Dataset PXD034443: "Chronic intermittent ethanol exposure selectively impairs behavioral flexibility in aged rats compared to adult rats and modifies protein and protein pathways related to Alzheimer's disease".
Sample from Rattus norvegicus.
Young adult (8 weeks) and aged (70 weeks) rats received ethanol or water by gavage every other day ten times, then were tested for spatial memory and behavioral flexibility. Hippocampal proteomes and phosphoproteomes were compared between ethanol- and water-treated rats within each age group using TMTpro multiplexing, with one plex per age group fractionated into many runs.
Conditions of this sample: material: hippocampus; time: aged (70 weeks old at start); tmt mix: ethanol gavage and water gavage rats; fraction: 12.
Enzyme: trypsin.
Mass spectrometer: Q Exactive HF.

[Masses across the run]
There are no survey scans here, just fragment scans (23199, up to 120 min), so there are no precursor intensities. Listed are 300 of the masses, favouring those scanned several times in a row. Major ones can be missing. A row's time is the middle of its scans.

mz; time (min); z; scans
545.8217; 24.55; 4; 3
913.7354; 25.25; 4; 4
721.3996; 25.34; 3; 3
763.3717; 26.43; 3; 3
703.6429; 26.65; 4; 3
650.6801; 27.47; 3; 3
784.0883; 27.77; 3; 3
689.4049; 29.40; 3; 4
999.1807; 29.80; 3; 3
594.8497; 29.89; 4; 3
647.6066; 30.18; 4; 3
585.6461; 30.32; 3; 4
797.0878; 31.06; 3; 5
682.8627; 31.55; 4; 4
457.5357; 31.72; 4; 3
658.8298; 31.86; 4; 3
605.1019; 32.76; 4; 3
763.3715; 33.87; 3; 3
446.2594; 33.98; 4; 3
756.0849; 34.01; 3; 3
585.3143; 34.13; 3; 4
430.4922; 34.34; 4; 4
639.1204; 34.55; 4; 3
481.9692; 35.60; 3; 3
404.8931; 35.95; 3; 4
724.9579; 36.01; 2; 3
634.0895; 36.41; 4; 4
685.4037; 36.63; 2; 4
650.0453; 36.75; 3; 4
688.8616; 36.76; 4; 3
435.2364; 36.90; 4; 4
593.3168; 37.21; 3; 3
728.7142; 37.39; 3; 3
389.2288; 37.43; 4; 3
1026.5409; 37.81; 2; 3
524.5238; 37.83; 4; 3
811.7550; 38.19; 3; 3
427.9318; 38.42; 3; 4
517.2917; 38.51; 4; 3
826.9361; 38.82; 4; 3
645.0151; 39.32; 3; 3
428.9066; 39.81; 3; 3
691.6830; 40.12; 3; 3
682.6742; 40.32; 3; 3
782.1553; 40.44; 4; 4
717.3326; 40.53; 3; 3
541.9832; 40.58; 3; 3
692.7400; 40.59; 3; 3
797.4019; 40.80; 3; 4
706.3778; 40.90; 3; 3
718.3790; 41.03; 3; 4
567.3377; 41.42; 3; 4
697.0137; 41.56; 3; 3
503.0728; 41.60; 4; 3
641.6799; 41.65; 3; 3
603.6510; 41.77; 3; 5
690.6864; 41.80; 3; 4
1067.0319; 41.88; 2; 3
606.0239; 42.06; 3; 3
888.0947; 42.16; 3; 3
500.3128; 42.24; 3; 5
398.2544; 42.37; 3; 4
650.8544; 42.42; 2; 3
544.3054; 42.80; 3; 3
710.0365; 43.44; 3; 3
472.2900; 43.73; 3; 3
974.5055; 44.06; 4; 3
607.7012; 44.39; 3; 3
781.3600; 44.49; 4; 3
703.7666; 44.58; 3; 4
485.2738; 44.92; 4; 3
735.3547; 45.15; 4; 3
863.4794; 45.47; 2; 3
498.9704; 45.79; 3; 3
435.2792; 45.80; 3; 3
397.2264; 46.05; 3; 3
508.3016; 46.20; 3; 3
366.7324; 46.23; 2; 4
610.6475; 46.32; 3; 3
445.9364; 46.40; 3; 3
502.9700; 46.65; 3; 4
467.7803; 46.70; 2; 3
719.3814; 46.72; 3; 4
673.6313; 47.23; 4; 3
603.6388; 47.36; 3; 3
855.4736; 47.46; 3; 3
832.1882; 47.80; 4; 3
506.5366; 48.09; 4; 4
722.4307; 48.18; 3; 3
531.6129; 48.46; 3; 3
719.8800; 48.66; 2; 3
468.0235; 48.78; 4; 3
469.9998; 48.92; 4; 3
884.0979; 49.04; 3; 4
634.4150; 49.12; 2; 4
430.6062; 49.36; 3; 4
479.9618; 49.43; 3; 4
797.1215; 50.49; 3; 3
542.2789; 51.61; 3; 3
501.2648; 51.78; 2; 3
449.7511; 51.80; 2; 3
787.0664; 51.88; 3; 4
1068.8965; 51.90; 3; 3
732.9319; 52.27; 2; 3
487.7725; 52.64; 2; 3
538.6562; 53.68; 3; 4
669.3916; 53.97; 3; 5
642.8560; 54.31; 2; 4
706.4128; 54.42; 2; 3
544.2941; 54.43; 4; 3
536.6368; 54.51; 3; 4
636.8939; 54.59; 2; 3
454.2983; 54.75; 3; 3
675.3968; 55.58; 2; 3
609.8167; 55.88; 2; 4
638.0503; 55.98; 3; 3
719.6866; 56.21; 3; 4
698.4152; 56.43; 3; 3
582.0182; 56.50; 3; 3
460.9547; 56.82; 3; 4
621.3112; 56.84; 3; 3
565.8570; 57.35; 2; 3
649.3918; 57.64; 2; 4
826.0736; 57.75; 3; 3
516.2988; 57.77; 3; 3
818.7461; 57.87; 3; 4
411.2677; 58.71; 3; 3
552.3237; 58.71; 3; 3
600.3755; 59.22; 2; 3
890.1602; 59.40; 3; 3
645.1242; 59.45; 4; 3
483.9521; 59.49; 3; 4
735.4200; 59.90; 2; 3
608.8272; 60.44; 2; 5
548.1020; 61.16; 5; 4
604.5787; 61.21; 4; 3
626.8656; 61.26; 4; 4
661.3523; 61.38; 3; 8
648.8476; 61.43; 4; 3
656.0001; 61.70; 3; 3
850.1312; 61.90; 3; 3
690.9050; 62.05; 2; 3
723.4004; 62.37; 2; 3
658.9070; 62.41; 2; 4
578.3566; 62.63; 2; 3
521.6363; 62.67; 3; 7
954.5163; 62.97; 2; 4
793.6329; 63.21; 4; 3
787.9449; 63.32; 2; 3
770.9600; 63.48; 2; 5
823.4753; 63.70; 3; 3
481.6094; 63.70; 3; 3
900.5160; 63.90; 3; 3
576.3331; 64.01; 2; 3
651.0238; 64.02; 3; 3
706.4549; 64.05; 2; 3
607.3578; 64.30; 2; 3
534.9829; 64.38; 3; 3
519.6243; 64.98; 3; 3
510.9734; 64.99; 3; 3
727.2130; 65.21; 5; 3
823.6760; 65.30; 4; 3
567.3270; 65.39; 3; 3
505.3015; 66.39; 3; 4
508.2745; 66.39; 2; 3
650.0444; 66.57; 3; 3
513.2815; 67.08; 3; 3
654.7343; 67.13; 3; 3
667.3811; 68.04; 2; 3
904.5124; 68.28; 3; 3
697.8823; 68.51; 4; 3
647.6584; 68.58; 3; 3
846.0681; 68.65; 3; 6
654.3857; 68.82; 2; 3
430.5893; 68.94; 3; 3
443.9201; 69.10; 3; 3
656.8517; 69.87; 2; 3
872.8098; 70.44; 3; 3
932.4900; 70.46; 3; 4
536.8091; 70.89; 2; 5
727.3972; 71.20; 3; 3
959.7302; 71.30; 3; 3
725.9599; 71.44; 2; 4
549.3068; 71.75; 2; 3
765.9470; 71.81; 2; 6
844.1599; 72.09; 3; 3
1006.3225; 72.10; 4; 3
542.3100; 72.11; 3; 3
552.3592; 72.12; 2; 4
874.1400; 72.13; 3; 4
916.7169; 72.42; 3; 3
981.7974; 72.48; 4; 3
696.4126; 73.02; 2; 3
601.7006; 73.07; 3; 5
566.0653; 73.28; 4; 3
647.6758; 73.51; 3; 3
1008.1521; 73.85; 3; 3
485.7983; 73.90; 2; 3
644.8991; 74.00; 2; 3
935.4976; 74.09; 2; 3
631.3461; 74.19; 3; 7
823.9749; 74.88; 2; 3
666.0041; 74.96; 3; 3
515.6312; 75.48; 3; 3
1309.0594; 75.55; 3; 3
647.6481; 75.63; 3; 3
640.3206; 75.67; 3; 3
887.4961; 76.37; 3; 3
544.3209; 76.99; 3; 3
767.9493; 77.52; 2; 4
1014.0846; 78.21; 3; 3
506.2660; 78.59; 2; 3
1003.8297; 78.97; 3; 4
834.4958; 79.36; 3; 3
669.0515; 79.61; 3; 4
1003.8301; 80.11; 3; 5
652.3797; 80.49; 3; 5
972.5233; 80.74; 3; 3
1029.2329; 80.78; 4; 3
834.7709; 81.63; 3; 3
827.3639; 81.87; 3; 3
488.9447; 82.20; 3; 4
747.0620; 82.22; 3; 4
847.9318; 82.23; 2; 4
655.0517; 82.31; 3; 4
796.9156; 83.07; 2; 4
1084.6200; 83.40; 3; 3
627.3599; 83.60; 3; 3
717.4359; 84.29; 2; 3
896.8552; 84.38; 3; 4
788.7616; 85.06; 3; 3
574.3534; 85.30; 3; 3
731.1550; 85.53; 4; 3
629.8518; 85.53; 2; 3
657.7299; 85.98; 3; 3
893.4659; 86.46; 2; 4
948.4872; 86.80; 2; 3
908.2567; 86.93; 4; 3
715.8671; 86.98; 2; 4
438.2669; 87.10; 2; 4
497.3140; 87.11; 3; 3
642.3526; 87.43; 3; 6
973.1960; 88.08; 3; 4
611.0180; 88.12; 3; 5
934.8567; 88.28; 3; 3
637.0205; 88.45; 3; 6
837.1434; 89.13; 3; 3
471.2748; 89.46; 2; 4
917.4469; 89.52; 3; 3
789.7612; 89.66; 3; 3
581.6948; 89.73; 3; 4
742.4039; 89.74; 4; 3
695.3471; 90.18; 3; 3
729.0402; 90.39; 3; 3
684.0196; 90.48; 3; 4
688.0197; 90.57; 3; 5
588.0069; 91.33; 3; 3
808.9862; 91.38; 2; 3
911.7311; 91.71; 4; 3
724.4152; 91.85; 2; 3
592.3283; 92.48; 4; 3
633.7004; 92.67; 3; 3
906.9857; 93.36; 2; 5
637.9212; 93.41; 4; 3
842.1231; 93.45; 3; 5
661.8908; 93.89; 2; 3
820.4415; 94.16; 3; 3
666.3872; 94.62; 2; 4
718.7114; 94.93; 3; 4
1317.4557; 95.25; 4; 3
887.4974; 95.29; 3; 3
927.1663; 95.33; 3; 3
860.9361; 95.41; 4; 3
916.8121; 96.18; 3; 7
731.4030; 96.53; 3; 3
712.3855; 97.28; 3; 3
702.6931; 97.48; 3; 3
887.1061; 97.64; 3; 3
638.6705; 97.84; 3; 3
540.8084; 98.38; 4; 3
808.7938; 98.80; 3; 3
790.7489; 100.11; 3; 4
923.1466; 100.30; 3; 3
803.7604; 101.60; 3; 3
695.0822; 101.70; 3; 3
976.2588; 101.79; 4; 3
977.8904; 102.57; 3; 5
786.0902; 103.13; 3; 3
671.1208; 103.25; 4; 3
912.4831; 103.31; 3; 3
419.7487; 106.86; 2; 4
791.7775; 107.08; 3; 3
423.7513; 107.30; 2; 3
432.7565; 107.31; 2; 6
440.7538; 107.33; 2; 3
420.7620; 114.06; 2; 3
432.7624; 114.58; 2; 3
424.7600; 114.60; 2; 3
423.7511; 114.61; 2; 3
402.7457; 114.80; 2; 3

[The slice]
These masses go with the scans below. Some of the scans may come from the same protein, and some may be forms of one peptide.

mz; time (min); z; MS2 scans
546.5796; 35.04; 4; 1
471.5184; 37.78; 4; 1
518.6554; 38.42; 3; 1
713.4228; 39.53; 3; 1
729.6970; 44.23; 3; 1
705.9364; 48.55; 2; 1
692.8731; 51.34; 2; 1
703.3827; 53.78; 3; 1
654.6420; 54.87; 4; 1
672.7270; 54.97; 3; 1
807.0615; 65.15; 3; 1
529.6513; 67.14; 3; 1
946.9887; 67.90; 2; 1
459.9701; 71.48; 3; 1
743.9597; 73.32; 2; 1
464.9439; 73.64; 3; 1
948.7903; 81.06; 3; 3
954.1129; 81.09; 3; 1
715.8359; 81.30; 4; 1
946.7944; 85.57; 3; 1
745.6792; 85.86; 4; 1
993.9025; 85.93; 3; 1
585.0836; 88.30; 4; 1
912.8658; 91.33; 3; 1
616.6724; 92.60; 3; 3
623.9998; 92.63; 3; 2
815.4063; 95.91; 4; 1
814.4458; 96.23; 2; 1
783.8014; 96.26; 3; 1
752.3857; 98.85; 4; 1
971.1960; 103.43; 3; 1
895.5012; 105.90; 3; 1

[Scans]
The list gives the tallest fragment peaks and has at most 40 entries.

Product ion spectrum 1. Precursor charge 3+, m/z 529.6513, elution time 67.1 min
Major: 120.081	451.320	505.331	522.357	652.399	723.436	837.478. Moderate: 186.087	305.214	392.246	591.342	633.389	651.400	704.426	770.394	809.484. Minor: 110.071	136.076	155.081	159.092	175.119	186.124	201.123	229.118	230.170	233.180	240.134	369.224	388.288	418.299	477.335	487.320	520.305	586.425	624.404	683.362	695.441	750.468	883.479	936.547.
Fragment ions: 451.320 is y(1); 522.357 is y(2); 651.400 is y(3); 750.468 is y(4); 392.246 is b(1); 505.331 is b(2); 652.399 is b(3); 723.436 is b(4); 837.478 is b(5); 936.547 is b(6); 633.389 is y(3)-H2O; 487.320 is b(2)-H2O; 477.335 is a(2); 624.404 is a(3); 695.441 is a(4); 809.484 is a(5); 186.087 is internal AN; 201.123 is internal VE-CO; 229.118 is internal VE; 120.081 is imm(F); 305.214 is tag ion
Interpretation: [+304.2071]-SIFANVEAK[+304.2071]
Estimated probability: 0.99
Lower-ranked matches: n/a
Another precursor seems to contribute: [+304.2071]-QSALISWQPPR, charge 3, m/z 529.64; its peaks: 175.119 is y(1); 369.224 is y(3); 520.305 is b(2); 591.342 is b(3); 683.362 is y(5); 704.426 is b(4); 770.394 is y(6); 883.479 is y(7)

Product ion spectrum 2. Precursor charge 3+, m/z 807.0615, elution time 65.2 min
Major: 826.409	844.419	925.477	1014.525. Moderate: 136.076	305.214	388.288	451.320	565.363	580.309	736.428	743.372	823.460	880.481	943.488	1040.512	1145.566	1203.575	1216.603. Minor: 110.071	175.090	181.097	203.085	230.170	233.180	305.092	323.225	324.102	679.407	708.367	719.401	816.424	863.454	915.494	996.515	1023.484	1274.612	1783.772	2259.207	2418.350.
Fragment ions: 451.320 is y(1); 565.363 is y(2); 679.407 is y(3); 736.428 is y(4); 823.460 is y(5); 880.481 is y(6); 1040.512 is y(7); 1203.575 is y(8); 1274.612 is y(9); 580.309 is b(3); 743.372 is b(4); 844.419 is b(5); 943.488 is b(6); 1014.525 is b(7); 1145.566 is b(8); 1216.603 is b(9); 719.401 is y(4)-NH3; 863.454 is y(6)-NH3; 1023.484 is y(7)-NH3; 826.409 is b(5)-H2O; 925.477 is b(6)-H2O; 996.515 is b(7)-H2O; 816.424 is a(5); 915.494 is a(6); 175.090 is internal AM-CO; 203.085 is internal AM; 305.092 is internal C[+57.0215]GS; 324.102 is internal YC[+57.0215]; 136.076 is imm(Y); 305.214 is tag ion
Interpretation: [+304.2071]-SGMYTVAMAYC[+57.0215]GSGNNK[+304.2071]
Estimated probability: 0.99
Lower-ranked matches: n/a

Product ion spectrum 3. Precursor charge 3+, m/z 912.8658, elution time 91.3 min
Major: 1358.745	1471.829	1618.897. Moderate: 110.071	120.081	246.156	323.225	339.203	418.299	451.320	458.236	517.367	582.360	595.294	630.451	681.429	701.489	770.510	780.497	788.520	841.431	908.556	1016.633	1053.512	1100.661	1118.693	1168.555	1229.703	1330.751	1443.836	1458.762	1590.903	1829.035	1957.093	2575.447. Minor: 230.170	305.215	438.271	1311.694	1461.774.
Fragment ions: 451.320 is y(1); 582.360 is y(2); 681.429 is y(3); 780.497 is y(4); 908.556 is y(5); 1118.693 is y(7); 1100.661 is b(4); 1229.703 is b(5); 1358.745 is b(6); 1471.829 is b(7); 1618.897 is b(8); 1829.035 is b(10); 1957.093 is b(11); 1330.751 is a(6); 1443.836 is a(7); 1590.903 is a(8); 339.203 is internal PLQ; 438.271 is internal PLQV; 120.081 is imm(F); 305.215 is tag ion
Interpretation: [+304.2071]-TFK[+304.2071]DEELFPLQVVMK[+304.2071]
Estimated probability: 0.99
Lower-ranked matches: n/a

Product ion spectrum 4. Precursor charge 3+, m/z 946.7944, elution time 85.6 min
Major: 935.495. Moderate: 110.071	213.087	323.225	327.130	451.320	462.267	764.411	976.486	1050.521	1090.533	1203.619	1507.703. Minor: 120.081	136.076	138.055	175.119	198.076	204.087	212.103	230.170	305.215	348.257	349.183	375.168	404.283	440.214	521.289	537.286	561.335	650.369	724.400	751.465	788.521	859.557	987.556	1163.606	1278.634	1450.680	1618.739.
Fragment ions: -
Interpretation: not identified

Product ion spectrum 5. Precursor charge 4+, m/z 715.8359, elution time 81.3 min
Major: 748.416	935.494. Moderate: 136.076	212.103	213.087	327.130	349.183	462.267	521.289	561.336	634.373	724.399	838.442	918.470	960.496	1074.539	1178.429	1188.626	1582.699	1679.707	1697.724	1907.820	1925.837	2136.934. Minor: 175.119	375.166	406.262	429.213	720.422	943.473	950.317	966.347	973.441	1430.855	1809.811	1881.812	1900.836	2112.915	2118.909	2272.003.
Fragment ions: 175.119 is y(1); 349.183 is y(3); 462.267 is y(4); 561.336 is y(5); 724.399 is y(6); 838.442 is y(7); 935.494 is y(8); 1900.836 is y(17); 2112.915 is y(19); 406.262 is b(1); 521.289 is b(2); 634.373 is b(3); 748.416 is b(4); 960.496 is b(6); 1074.539 is b(7); 1697.724 is b(13); 1925.837 is b(15); 2136.934 is b(17); 918.470 is y(8)-NH3; 943.473 is b(6)-NH3; 1679.707 is b(13)-H2O; 1907.820 is b(15)-H2O; 2118.909 is b(17)-H2O; 720.422 is a(4); 212.103 is internal NP; 213.087 is internal PD; 327.130 is internal NPD; 375.166 is internal PNY; 136.076 is imm(Y)
Interpretation: [+304.2071]-TDLNPDNLQGGDDLDPNYVLSSR plus a calcium ion in place of two protons (+37.947 Da), site not determined
Estimated probability: 0.90
Lower-ranked matches: n/a

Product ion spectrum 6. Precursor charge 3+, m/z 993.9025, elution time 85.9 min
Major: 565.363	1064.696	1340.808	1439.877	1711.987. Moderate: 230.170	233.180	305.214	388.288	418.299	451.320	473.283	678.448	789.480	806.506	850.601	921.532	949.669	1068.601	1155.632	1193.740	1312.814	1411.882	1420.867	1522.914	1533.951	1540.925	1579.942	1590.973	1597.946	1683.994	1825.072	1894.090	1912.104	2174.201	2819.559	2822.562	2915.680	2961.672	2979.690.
Fragment ions: 451.320 is y(1); 565.363 is y(2); 678.448 is y(3); 806.506 is y(4); 921.532 is y(5); 1068.601 is y(6); 1155.632 is y(7); 418.299 is b(1); 850.601 is b(2); 949.669 is b(3); 1064.696 is b(4); 1193.740 is b(5); 1340.808 is b(6); 1439.877 is b(7); 1540.925 is b(8); 1597.946 is b(9); 1711.987 is b(10); 1825.072 is b(11); 1912.104 is b(12); 2174.201 is b(14); 789.480 is y(4)-NH3; 1522.914 is b(8)-H2O; 1579.942 is b(9)-H2O; 1894.090 is b(12)-H2O; 1312.814 is a(6); 1411.882 is a(7); 1683.994 is a(10); 2979.690 is p; 305.214 is tag ion
Interpretation: [+304.2071]-IK[+304.2071]VDEFVTGNLSFDQINK[+304.2071]
Estimated probability: 0.99
Lower-ranked matches: n/a

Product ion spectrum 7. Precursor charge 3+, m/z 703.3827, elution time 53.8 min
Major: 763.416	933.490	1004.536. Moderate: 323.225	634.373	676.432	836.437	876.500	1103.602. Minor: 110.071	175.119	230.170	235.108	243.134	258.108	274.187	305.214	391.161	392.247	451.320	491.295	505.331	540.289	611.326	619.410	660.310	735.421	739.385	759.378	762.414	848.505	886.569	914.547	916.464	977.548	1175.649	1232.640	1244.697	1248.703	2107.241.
Fragment ions: 175.119 is y(1); 274.187 is y(2); 540.289 is y(4); 611.326 is y(5); 739.385 is y(6); 836.437 is y(7); 933.490 is y(8); 1004.536 is y(9); 1103.602 is y(10); 1232.640 is y(11); 392.247 is b(1); 505.331 is b(2); 634.373 is b(3); 763.416 is b(4); 876.500 is b(5); 1175.649 is b(8); 916.464 is y(8)-NH3; 735.421 is a(4); 848.505 is a(5); 243.134 is internal IE; 660.310 is internal PPQAHE; 110.071 is imm(H); 305.214 is tag ion
Interpretation: [+304.2071]-SIEEIEVAPPQAHEVR
Estimated probability: 0.99
Lower-ranked matches: n/a

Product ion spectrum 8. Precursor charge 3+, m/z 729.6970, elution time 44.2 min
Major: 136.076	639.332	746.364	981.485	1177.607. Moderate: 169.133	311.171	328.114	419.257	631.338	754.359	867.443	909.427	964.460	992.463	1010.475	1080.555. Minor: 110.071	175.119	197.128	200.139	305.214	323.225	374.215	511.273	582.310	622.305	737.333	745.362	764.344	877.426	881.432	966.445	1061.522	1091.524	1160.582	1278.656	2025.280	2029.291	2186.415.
Fragment ions: 175.119 is y(1); 374.215 is y(3); 511.273 is y(4); 582.310 is y(5); 639.332 is y(6); 754.359 is y(7); 867.443 is y(8); 981.485 is y(9); 1080.555 is y(10); 1177.607 is y(11); 1278.656 is y(12); 419.257 is b(1); 631.338 is b(3); 746.364 is b(4); 909.427 is b(5); 1010.475 is b(6); 622.305 is y(6)-NH3; 737.333 is y(7)-NH3; 964.460 is y(9)-NH3; 1160.582 is y(11)-NH3; 992.463 is b(6)-H2O; 881.432 is a(5); 169.133 is internal PV-CO; 197.128 is internal PV; 311.171 is internal PVN; 328.114 is internal PDD; 110.071 is imm(H); 136.076 is imm(Y); 305.214 is tag ion
Interpretation: [+304.2071]-NPDDYTPVNIDGAHAQR
Estimated probability: 0.99
Lower-ranked matches: n/a

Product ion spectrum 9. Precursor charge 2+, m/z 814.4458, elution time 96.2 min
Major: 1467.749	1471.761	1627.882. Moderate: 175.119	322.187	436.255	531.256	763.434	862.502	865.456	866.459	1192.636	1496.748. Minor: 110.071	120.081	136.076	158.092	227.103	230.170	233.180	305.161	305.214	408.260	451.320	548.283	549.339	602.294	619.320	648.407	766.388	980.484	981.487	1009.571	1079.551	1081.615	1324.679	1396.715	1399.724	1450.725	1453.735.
Fragment ions: 175.119 is y(1); 322.187 is y(2); 548.283 is y(4); 619.320 is y(5); 766.388 is y(6); 865.456 is y(7); 980.484 is y(8); 1079.551 is y(9); 1192.636 is y(10); 436.255 is b(1); 549.339 is b(2); 648.407 is b(3); 763.434 is b(4); 862.502 is b(5); 1009.571 is b(6); 158.092 is y(1)-NH3; 305.161 is y(2)-NH3; 531.256 is y(4)-NH3; 602.294 is y(5)-NH3; 408.260 is a(1); 1627.882 is p; 120.081 is imm(F); 305.214 is tag ion
Interpretation: [+304.2071]-MLVDVFAPEFR
Estimated probability: 0.99
Lower-ranked matches: n/a

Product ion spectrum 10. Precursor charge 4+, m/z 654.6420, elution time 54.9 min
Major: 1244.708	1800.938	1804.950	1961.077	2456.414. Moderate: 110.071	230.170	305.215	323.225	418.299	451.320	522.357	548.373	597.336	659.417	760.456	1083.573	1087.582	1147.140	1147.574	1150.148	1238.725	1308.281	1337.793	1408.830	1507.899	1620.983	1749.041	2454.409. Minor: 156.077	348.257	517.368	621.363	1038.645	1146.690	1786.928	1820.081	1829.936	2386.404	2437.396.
Fragment ions: 451.320 is y(1); 522.357 is y(2); 659.417 is y(3); 1038.645 is b(4); 1238.725 is b(6); 1337.793 is b(7); 1408.830 is b(8); 1507.899 is b(9); 1620.983 is b(10); 1749.041 is b(11); 1820.081 is b(12); 1308.281 is p(2+); 110.071 is imm(H); 305.215 is tag ion
Interpretation: [+304.2071]-SK[+304.2071]VDEAVAVLQAHHAK[+304.2071]
Estimated probability: 0.99
Lower-ranked matches: n/a

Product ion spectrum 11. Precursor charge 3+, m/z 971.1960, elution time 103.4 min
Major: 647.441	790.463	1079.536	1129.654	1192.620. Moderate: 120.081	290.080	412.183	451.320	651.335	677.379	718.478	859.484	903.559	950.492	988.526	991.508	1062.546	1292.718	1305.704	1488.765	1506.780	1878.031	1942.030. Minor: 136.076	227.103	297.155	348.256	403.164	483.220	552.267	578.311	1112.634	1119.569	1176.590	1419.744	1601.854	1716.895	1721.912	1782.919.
Fragment ions: 451.320 is y(1); 647.441 is y(3); 718.478 is y(4); 903.559 is y(6); 1129.654 is y(8); 1292.718 is y(9); 578.311 is b(3); 677.379 is b(4); 790.463 is b(5); 950.492 is b(6); 1079.536 is b(7); 1192.620 is b(8); 1305.704 is b(9); 1419.744 is b(10); 1506.780 is b(11); 1782.919 is b(13); 1112.634 is y(8)-NH3; 1488.765 is b(11)-H2O; 1601.854 is b(12)-H2O; 227.103 is internal PE; 290.080 is internal C[+57.0215]E; 297.155 is internal QAP; 403.164 is internal LC[+57.0215]E; 412.183 is internal PEGQ; 483.220 is internal PEGQA; 136.076 is imm(Y)
Interpretation: [+304.2071]-DGTVLC[+57.0215]ELINSLYPEGQAPVK[+304.2071]
Estimated probability: 0.99
Lower-ranked matches: n/a

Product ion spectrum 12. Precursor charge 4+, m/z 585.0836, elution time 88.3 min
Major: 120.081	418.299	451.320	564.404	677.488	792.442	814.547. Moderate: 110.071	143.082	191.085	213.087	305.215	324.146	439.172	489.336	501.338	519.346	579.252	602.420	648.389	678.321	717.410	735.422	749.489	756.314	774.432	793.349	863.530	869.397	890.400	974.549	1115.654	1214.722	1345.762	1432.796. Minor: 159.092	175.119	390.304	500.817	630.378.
Fragment ions: 451.320 is y(1); 564.404 is y(2); 677.488 is y(3); 814.547 is y(4); 500.817 is y(5)(2+); 1115.654 is y(6); 1214.722 is y(7); 1345.762 is y(8); 1432.796 is y(9); 418.299 is b(1); 519.346 is b(2); 648.389 is b(3); 735.422 is b(4); 792.442 is b(5); 501.338 is b(2)-H2O; 630.378 is b(3)-H2O; 717.410 is b(4)-H2O; 774.432 is b(5)-H2O; 974.549 is b(7)-H2O; 390.304 is a(1); 324.146 is internal WH; 439.172 is internal DWH; 110.071 is imm(H); 159.092 is imm(W); 305.215 is tag ion
Interpretation: [+304.2071]-LTESGLSMVDWHLIK[+304.2071]
Estimated probability: 0.99
Lower-ranked matches: n/a

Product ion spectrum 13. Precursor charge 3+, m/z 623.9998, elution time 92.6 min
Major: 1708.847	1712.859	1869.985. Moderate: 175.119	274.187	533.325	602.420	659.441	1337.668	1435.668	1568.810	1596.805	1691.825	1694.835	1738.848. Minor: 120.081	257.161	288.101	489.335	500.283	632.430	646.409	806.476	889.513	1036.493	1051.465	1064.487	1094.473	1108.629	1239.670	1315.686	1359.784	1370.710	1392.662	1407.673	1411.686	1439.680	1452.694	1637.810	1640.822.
Fragment ions: -
Interpretation: unassigned

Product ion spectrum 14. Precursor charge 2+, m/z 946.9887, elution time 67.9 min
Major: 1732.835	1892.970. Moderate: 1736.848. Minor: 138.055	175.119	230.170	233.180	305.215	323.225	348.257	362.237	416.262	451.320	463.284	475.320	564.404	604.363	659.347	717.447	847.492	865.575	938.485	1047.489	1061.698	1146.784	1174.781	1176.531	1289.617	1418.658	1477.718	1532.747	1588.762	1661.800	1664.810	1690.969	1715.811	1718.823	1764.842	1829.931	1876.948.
Fragment ions: 175.119 is y(1); 416.262 is y(3); 659.347 is y(5); 1047.489 is y(8); 1176.531 is y(9); 1289.617 is y(10); 1418.658 is y(11); 362.237 is b(1); 475.320 is b(2); 604.363 is b(3); 717.447 is b(4); 1477.718 is b(10); 1892.970 is p; 305.215 is tag ion
Interpretation: [+304.2071]-GLELEVC[+57.0215]ENELQR
Estimated probability: 0.99
Lower-ranked matches: n/a

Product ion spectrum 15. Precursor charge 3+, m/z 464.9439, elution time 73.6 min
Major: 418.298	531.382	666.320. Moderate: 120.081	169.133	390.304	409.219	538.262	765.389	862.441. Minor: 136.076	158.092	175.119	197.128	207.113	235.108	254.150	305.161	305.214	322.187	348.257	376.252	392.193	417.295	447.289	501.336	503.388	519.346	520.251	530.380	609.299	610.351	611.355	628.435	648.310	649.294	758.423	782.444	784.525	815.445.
Fragment ions: 175.119 is y(1); 322.187 is y(2); 409.219 is y(3); 538.262 is y(4); 609.299 is y(5); 666.320 is y(6); 765.389 is y(7); 862.441 is y(8); 418.298 is b(1); 531.382 is b(2); 628.435 is b(3); 784.525 is b(5); 158.092 is y(1)-NH3; 305.161 is y(2)-NH3; 392.193 is y(3)-NH3; 520.251 is y(4)-H2O; 648.310 is y(6)-H2O; 649.294 is y(6)-NH3; 390.304 is a(1); 503.388 is a(2); 169.133 is internal PV-CO; 197.128 is internal PV; 207.113 is internal SF-CO; 235.108 is internal SF; 254.150 is internal PVG; 120.081 is imm(F); 305.214 is tag ion
Interpretation: [+304.2071]-ILPVGAESFR
Estimated probability: 0.99
Lower-ranked matches: n/a

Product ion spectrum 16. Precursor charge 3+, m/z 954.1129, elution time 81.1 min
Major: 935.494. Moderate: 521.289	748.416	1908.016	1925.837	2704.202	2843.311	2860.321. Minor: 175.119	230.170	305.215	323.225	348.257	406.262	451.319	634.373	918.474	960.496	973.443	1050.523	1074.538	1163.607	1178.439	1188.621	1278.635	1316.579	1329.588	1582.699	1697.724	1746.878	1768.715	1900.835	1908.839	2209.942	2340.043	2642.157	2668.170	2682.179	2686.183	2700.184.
The same neutral mass as scan 5, at another charge and at about the same time. A modification may sit on another residue here, which would move the fragments between the two sites. Recurring here: that scan's b(4), b(6), b(7), b(13), b(15), y(1), y(8) and y(17).
Fragment ions: 175.119 is y(1); 935.494 is y(8); 1050.523 is y(9); 1163.607 is y(10); 1278.635 is y(11); 1900.835 is y(17); 2340.043 is y(21); 406.262 is b(1); 521.289 is b(2); 634.373 is b(3); 748.416 is b(4); 960.496 is b(6); 1074.538 is b(7); 1582.699 is b(12); 1697.724 is b(13); 1925.837 is b(15); 918.474 is y(8)-NH3; 2209.942 is y(20)-NH3; 2860.321 is p; 305.215 is tag ion
Interpretation: [+304.2071]-TDLNPDNLQGGDDLDPNYVLSSR plus a calcium ion in place of two protons (+37.947 Da), site not determined
Estimated probability: 0.90
Lower-ranked matches: n/a

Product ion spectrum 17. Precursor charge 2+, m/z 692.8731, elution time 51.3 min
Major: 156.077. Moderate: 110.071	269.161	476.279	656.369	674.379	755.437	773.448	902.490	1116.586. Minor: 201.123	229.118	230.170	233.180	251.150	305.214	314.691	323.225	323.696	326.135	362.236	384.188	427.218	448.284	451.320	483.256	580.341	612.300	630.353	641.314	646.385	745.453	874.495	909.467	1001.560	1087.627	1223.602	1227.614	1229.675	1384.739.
Fragment ions: 156.077 is y(1); 269.161 is y(2); 384.188 is y(3); 483.256 is y(4); 612.300 is y(5); 909.467 is y(8); 362.236 is b(1); 476.279 is b(2); 674.379 is b(4); 773.448 is b(5); 902.490 is b(6); 1001.560 is b(7); 1116.586 is b(8); 1229.675 is b(9); 251.150 is y(2)-H2O; 656.369 is b(4)-H2O; 755.437 is b(5)-H2O; 448.284 is a(2); 646.385 is a(4); 745.453 is a(5); 874.495 is a(6); 1384.739 is p; 201.123 is internal TV; 229.118 is internal VE; 427.218 is internal PTVE; 641.314 is internal PTVEVD; 110.071 is imm(H); 305.214 is tag ion
Interpretation: [+304.2071]-GNPTVEVDLH
Estimated probability: 0.99
Lower-ranked matches: n/a

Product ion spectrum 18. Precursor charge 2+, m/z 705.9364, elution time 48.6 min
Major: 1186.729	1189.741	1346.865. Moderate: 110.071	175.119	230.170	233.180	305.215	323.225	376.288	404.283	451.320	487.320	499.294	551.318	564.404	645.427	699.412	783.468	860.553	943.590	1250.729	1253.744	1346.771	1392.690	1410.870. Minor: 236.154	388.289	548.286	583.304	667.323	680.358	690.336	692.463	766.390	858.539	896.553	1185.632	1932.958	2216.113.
Fragment ions: 451.320 is y(1); 564.404 is y(2); 692.463 is y(3); 860.553 is y(5); 404.283 is b(1); 551.318 is b(2); 943.590 is y(6)-CH4SO; 487.320 is b(2)-CH4SO; 783.468 is b(5)-CH4SO; 896.553 is b(6)-CH4SO; 376.288 is a(1); 1410.870 is p; 305.215 is tag ion
Interpretation: [+304.2071]-VM[+15.9949]PAQLK[+304.2071]
Estimated probability: 0.99
Lower-ranked matches: n/a

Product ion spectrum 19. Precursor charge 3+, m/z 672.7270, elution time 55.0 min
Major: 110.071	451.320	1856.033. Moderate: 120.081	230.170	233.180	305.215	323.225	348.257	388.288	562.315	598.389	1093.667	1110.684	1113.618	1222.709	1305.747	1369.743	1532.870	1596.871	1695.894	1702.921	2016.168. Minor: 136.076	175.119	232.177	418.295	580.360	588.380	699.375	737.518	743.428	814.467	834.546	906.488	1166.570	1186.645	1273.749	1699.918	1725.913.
Fragment ions: 451.320 is y(1); 580.360 is y(2); 743.428 is y(3); 906.488 is y(4); 1166.570 is y(6); 737.518 is b(1); 1110.684 is b(4); 1273.749 is b(5); 1093.667 is b(4)-NH3; 2016.168 is p; 136.076 is imm(Y); 305.215 is tag ion
Interpretation: [+304.2071]-K[+304.2071]IMEYYEK[+304.2071]
Estimated probability: 0.99
Lower-ranked matches: n/a

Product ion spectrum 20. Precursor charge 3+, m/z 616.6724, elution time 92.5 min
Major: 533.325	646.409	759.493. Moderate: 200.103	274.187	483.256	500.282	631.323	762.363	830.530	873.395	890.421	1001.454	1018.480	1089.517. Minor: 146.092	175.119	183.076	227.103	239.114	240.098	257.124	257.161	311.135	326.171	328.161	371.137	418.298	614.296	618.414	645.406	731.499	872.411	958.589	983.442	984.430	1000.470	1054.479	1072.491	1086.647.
Fragment ions: 175.119 is y(1); 274.187 is y(2); 500.282 is y(4); 631.323 is y(5); 762.363 is y(6); 890.421 is y(7); 1018.480 is y(8); 1089.517 is y(9); 418.298 is b(1); 533.325 is b(2); 646.409 is b(3); 759.493 is b(4); 830.530 is b(5); 958.589 is b(6); 1086.647 is b(7); 257.161 is y(2)-NH3; 483.256 is y(4)-NH3; 614.296 is y(5)-NH3; 872.411 is y(7)-H2O; 873.395 is y(7)-NH3; 1000.470 is y(8)-H2O; 1001.454 is y(8)-NH3; 1072.491 is y(9)-NH3; 618.414 is a(3); 731.499 is a(4); 200.103 is internal AQ; 227.103 is internal PE; 257.124 is internal QQ; 326.171 is internal PEV; 328.161 is internal AQQ
Interpretation: [+304.2071]-LDLIAQQMMPEVR
Estimated probability: 0.99
Lower-ranked matches: n/a

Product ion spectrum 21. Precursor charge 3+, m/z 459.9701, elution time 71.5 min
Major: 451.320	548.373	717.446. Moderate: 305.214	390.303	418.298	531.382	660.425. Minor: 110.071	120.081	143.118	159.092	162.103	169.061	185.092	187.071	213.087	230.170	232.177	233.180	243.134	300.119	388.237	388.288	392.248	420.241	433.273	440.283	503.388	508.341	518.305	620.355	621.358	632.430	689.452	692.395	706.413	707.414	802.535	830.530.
Fragment ions: 451.320 is y(1); 548.373 is y(2); 418.298 is b(1); 531.382 is b(2); 660.425 is b(3); 717.446 is b(4); 830.530 is b(5); 390.303 is a(1); 503.388 is a(2); 632.430 is a(3); 802.535 is a(5); 689.452 is p(2+); 169.061 is internal EG-H2O; 187.071 is internal EG; 243.134 is internal IE; 305.214 is tag ion
Interpretation: [+304.2071]-LIEGLPK[+304.2071]
Estimated probability: 0.95
Lower-ranked matches: n/a

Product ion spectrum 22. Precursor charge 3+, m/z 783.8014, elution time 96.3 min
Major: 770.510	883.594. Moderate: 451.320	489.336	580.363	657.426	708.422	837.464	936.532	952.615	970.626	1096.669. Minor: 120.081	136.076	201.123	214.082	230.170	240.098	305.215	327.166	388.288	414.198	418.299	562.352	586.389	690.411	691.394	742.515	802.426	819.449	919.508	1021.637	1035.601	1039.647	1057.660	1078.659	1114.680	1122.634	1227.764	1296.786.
Fragment ions: 451.320 is y(1); 580.363 is y(2); 708.422 is y(3); 837.464 is y(4); 936.532 is y(5); 1035.601 is y(6); 1122.634 is y(7); 418.299 is b(1); 489.336 is b(2); 586.389 is b(3); 657.426 is b(4); 770.510 is b(5); 883.594 is b(6); 970.626 is b(7); 1057.660 is b(8); 1114.680 is b(9); 1227.764 is b(10); 562.352 is y(2)-H2O; 690.411 is y(3)-H2O; 691.394 is y(3)-NH3; 819.449 is y(4)-H2O; 919.508 is y(5)-NH3; 952.615 is b(7)-H2O; 1039.647 is b(8)-H2O; 1096.669 is b(9)-H2O; 1296.786 is b(11)-H2O; 742.515 is a(5); 201.123 is internal IS; 305.215 is tag ion
Interpretation: [+304.2071]-IAPALISSGLSVVEQEK[+304.2071]
Estimated probability: 0.99
Lower-ranked matches: n/a

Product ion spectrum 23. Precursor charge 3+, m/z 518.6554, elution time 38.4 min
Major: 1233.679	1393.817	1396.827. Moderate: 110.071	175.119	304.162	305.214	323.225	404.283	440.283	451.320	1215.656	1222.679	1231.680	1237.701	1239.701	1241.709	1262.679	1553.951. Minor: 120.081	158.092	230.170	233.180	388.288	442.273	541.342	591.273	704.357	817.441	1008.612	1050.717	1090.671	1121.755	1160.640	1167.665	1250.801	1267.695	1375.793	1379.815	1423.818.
Fragment ions: 175.119 is y(1); 304.162 is y(2); 591.273 is y(5); 704.357 is y(6); 817.441 is y(7); 1050.717 is b(4); 1121.755 is b(5); 1250.801 is b(6); 158.092 is y(1)-NH3; 1553.951 is p; 305.214 is tag ion
Interpretation: [+304.2071]-K[+304.2071]LLSAEER
Estimated probability: 0.90
Lower-ranked matches: n/a

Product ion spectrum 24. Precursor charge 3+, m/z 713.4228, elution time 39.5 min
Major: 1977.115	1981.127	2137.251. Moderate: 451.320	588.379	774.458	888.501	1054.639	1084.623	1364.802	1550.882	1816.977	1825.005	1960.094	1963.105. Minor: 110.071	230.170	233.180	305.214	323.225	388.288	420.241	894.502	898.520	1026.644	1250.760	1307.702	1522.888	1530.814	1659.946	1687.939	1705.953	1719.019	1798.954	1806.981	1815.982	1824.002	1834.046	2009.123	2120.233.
Fragment ions: 451.320 is y(1); 588.379 is y(2); 774.458 is y(3); 888.501 is y(4); 1084.623 is y(6); 1719.019 is y(9); 420.241 is b(1); 1054.639 is b(4); 1250.760 is b(6); 1364.802 is b(7); 1550.882 is b(8); 1687.939 is b(9); 1026.644 is a(4); 1522.888 is a(8); 1659.946 is a(9); 110.071 is imm(H); 305.214 is tag ion
Interpretation: [+304.2071]-DTTK[+304.2071]PVNWHK[+304.2071]
Estimated probability: 0.99
Lower-ranked matches: n/a

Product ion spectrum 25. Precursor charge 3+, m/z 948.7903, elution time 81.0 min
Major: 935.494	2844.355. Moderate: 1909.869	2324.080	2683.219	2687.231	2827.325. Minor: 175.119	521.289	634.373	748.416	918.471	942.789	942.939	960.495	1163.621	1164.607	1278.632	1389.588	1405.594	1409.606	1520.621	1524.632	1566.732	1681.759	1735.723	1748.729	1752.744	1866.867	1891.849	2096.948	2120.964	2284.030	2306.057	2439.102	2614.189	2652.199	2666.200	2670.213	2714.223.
Fragment ions: -
Interpretation: no peptide assigned

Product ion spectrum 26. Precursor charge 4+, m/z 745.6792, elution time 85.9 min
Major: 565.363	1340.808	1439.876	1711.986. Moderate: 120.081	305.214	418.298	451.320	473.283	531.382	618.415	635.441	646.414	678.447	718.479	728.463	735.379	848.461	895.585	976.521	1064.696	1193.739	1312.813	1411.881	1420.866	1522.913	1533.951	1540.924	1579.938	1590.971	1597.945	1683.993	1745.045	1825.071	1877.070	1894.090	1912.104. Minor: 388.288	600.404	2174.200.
The same neutral mass as scan 6, in a different charge state and at about the same time. Shared peaks include that scan's b(9), b(10), b(11), b(12), b(14), y(1), y(2) and y(3).
Fragment ions: 451.320 is y(1); 565.363 is y(2); 678.447 is y(3); 418.298 is b(1); 1064.696 is b(4); 1193.739 is b(5); 1340.808 is b(6); 1439.876 is b(7); 1540.924 is b(8); 1597.945 is b(9); 1711.986 is b(10); 1825.071 is b(11); 1912.104 is b(12); 2174.200 is b(14); 1522.913 is b(8)-H2O; 1579.938 is b(9)-H2O; 1894.090 is b(12)-H2O; 1312.813 is a(6); 1411.881 is a(7); 1683.993 is a(10); 120.081 is imm(F); 305.214 is tag ion
Interpretation: [+304.2071]-IK[+304.2071]VDEFVTGNLSFDQINK[+304.2071]
Estimated probability: 0.99
Lower-ranked matches: n/a

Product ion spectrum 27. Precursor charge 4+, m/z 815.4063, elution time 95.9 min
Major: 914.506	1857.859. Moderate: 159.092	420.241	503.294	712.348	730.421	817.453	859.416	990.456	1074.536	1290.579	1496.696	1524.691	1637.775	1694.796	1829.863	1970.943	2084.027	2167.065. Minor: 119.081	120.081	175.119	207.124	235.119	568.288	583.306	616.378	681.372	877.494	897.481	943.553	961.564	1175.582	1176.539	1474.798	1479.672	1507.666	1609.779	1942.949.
Fragment ions: 175.119 is y(1); 503.294 is y(5); 616.378 is y(6); 730.421 is y(7); 817.453 is y(8); 914.506 is y(9); 1074.536 is y(10); 1175.582 is y(11); 420.241 is b(1); 583.306 is b(2); 712.348 is b(3); 859.416 is b(4); 990.456 is b(5); 1176.539 is b(6); 1290.579 is b(7); 1524.691 is b(9); 1637.775 is b(10); 1694.796 is b(11); 1857.859 is b(12); 1970.943 is b(13); 2084.027 is b(14); 897.481 is y(9)-NH3; 1507.666 is b(9)-NH3; 2167.065 is b(15)-H2O; 1496.696 is a(9); 1609.779 is a(10); 1829.863 is a(12); 1942.949 is a(13); 207.124 is internal PH-CO; 235.119 is internal PH; 568.288 is internal PHLGY; 681.372 is internal PHLGYI; 120.081 is imm(F); 159.092 is imm(W)
Interpretation: [+304.2071]-N[+0.9840]YEFMWNPHLGYILTC[+57.0215]PSNLGTGLR
Estimated probability: 0.99
Lower-ranked matches: n/a

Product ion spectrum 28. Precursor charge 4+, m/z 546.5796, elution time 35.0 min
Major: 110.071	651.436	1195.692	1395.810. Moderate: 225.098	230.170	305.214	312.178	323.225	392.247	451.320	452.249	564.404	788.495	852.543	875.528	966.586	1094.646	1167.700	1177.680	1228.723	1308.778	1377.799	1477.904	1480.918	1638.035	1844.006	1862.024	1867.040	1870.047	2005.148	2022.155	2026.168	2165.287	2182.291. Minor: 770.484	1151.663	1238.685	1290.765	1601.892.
Fragment ions: 451.320 is y(1); 564.404 is y(2); 651.436 is y(3); 788.495 is y(4); 875.528 is y(5); 852.543 is b(2); 966.586 is b(3); 1094.646 is b(4); 1195.692 is b(5); 1308.778 is b(6); 1395.810 is b(7); 770.484 is y(4)-H2O; 1177.680 is b(5)-H2O; 1290.765 is b(6)-H2O; 1377.799 is b(7)-H2O; 1601.892 is b(9)-H2O; 1167.700 is a(5); 225.098 is internal SH; 110.071 is imm(H); 305.214 is tag ion
Interpretation: [+304.2071]-K[+304.2071]DNQTLSHSLK[+304.2071]
Estimated probability: 0.99
Lower-ranked matches: n/a

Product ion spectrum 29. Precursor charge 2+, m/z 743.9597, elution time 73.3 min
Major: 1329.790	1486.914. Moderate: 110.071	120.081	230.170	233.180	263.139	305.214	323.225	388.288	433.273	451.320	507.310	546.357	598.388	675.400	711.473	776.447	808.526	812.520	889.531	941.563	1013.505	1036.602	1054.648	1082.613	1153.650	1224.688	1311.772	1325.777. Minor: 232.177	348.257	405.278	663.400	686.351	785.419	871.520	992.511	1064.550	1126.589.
Fragment ions: 451.320 is y(1); 598.388 is y(2); 711.473 is y(3); 812.520 is y(4); 941.563 is y(5); 1054.648 is y(6); 433.273 is b(1); 546.357 is b(2); 675.400 is b(3); 776.447 is b(4); 889.531 is b(5); 1036.602 is b(6); 871.520 is b(5)-H2O; 405.278 is a(1); 1486.914 is p; 120.081 is imm(F); 305.214 is tag ion
Interpretation: [+304.2071]-QIETLFK[+304.2071]
Estimated probability: 0.99
Lower-ranked matches: n/a

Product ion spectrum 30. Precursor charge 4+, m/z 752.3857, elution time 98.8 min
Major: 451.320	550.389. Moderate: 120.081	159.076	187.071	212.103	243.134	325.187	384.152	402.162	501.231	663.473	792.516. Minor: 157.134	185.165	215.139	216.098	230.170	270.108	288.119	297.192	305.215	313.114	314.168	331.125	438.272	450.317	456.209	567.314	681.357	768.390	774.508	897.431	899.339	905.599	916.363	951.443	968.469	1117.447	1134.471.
Fragment ions: 451.320 is y(1); 550.389 is y(2); 663.473 is y(3); 792.516 is y(4); 905.599 is y(5); 187.071 is b(2); 288.119 is b(3); 402.162 is b(4); 501.231 is b(5); 916.363 is b(10); 1134.471 is b(12); 774.508 is y(4)-H2O; 270.108 is b(3)-H2O; 384.152 is b(4)-H2O; 899.339 is b(10)-NH3; 1117.447 is b(12)-NH3; 159.076 is a(2); 212.103 is internal PN; 215.139 is internal LE-CO; 216.098 is internal TN; 243.134 is internal LE; 313.114 is internal ENS-H2O; 325.187 is internal PNI; 331.125 is internal ENS; 438.272 is internal PNIL; 567.314 is internal PNILE; 681.357 is internal PNILEN; 120.081 is imm(F); 305.215 is tag ion
Interpretation: DATNVGDEGGFAPNILENSEALELVK[+304.2071]
Estimated probability: 0.90
Lower-ranked matches: n/a

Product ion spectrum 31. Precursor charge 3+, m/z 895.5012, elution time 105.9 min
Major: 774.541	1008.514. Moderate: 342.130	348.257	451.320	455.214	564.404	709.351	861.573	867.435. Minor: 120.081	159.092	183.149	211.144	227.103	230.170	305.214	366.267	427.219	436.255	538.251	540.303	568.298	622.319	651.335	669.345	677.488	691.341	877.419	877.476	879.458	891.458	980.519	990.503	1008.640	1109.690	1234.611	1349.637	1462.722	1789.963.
Fragment ions: 451.320 is y(1); 564.404 is y(2); 677.488 is y(3); 774.541 is y(4); 861.573 is y(5); 1008.640 is y(6); 1109.690 is y(7); 436.255 is b(1); 622.319 is b(3); 709.351 is b(4); 1008.514 is b(6); 1234.611 is b(8); 1349.637 is b(9); 1462.722 is b(10); 691.341 is b(4)-H2O; 877.419 is b(5)-H2O; 990.503 is b(6)-H2O; 980.519 is a(6); 183.149 is internal IP-CO; 211.144 is internal IP; 227.103 is internal PE; 342.130 is internal PED; 455.214 is internal IPED; 568.298 is internal PEDLL; 669.345 is internal PEDLLT; 120.081 is imm(F); 159.092 is imm(W); 305.214 is tag ion
Interpretation: [+304.2071]-MGESWIPEDLLTFSPILK[+304.2071]
Estimated probability: 0.99
Lower-ranked matches: n/a

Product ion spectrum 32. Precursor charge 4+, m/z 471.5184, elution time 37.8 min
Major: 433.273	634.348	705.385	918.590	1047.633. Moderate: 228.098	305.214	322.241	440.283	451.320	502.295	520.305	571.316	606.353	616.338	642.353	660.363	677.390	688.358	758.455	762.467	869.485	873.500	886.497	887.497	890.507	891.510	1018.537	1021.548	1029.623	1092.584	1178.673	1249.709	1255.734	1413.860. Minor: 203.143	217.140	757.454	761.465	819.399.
Fragment ions: -
Interpretation: not identified

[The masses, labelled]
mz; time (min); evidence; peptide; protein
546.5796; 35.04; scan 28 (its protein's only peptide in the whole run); [+304.2071]-K[+304.2071]DNQTLSHSLK[+304.2071]; Use1 (rests on one peptide)
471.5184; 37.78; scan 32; not assigned; -
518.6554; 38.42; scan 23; [+304.2071]-K[+304.2071]LLSAEER; Septin5
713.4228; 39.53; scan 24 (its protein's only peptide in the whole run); [+304.2071]-DTTK[+304.2071]PVNWHK[+304.2071]; Tmem30a (rests on one peptide)
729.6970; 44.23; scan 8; [+304.2071]-NPDDYTPVNIDGAHAQR; Vcpip1
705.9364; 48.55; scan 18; [+304.2071]-VM[+15.9949]PAQLK[+304.2071]; Psmd1
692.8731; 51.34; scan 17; [+304.2071]-GNPTVEVDLH; Eno2 (or a close relative)
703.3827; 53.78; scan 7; [+304.2071]-SIEEIEVAPPQAHEVR; Adh5
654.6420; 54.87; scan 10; [+304.2071]-SK[+304.2071]VDEAVAVLQAHHAK[+304.2071]; Pabpc4
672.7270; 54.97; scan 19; [+304.2071]-K[+304.2071]IMEYYEK[+304.2071]; Atp6v1e1
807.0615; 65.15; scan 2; [+304.2071]-SGMYTVAMAYC[+57.0215]GSGNNK[+304.2071]; Psmd1
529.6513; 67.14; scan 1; [+304.2071]-SIFANVEAK[+304.2071]; Washc4
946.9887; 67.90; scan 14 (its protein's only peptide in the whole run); [+304.2071]-GLELEVC[+57.0215]ENELQR; Lzts1 (rests on one peptide)
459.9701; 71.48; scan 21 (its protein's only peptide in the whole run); [+304.2071]-LIEGLPK[+304.2071]; Mrpl37 (rests on one peptide)
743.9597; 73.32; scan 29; [+304.2071]-QIETLFK[+304.2071]; Ckb
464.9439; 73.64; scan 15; [+304.2071]-ILPVGAESFR; Eno2
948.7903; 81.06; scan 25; not assigned; -
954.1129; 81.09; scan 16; [+304.2071]-TDLNPDNLQGGDDLDPNYVLSSR, carrying a calcium ion in place of two protons (+37.947 Da) at an undetermined site; Ckb
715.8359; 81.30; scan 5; [+304.2071]-TDLNPDNLQGGDDLDPNYVLSSR plus a calcium ion in place of two protons (+37.947 Da), site not determined; Ckb
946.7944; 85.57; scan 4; not assigned; -
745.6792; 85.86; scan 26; [+304.2071]-IK[+304.2071]VDEFVTGNLSFDQINK[+304.2071]; Adh5
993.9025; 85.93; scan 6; [+304.2071]-IK[+304.2071]VDEFVTGNLSFDQINK[+304.2071]; Adh5
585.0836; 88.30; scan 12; [+304.2071]-LTESGLSMVDWHLIK[+304.2071]; Cox15
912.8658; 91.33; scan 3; [+304.2071]-TFK[+304.2071]DEELFPLQVVMK[+304.2071]; Washc4
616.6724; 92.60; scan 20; [+304.2071]-LDLIAQQMMPEVR; Atp6v1e1
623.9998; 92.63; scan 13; not assigned; -
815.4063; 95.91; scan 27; [+304.2071]-N[+0.9840]YEFMWNPHLGYILTC[+57.0215]PSNLGTGLR; Ckb
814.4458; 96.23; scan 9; [+304.2071]-MLVDVFAPEFR; Washc4
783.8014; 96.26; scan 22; [+304.2071]-IAPALISSGLSVVEQEK[+304.2071]; Eno2
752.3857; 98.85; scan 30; DATNVGDEGGFAPNILENSEALELVK[+304.2071]; Eno2
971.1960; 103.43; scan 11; [+304.2071]-DGTVLC[+57.0215]ELINSLYPEGQAPVK[+304.2071]; Tagln2
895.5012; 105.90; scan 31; [+304.2071]-MGESWIPEDLLTFSPILK[+304.2071]; Cox15

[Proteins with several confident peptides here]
- Scans 1, 3 and 9: 3 peptides of WASH complex subunit 4 (Washc4, A0ABK0LHS6). These scans cover residues 294-302, 571-585 and 993-1003 of its 1188 residues.
- Scans 2 and 18: 2 peptides of 26S proteasome non-ATPase regulatory subunit 1 (Psmd1, O88761). These scans cover residues 581-597 and 884-890 of its 953 residues.
- Scans 5, 16, 27 and 29: 3 peptides of Creatine kinase B-type (Ckb, P07335). These scans cover residues 108-130, 259-265 and 268-292 of its 381 residues.
- Scans 6, 7 and 26: 2 peptides of Alcohol dehydrogenase class-3 (Adh5, P12711). These scans cover residues 21-36 and 340-357 of its 374 residues.
- Scans 12 and 31: 2 peptides of COX15 homolog, cytochrome c oxidase assembly protein (Yeast), isoform CRA_a (Cox15, A6JHD6). These scans cover residues 96-110 and 300-317 of its 414 residues.
- Scans 15, 17, 22 and 30: 4 peptides of Gamma-enolase (Eno2, P07323). These scans cover residues 16-25, 73-89, 170-179 and 203-228 of its 434 residues. 1 of the peptides could also come from a close relative.
- Scans 19 and 20: 2 peptides of ATPase H+ transporting V1 subunit E1 (Atp6v1e1, A0A8I6GFS9). These scans cover residues 60-67 and 208-220 of its 234 residues.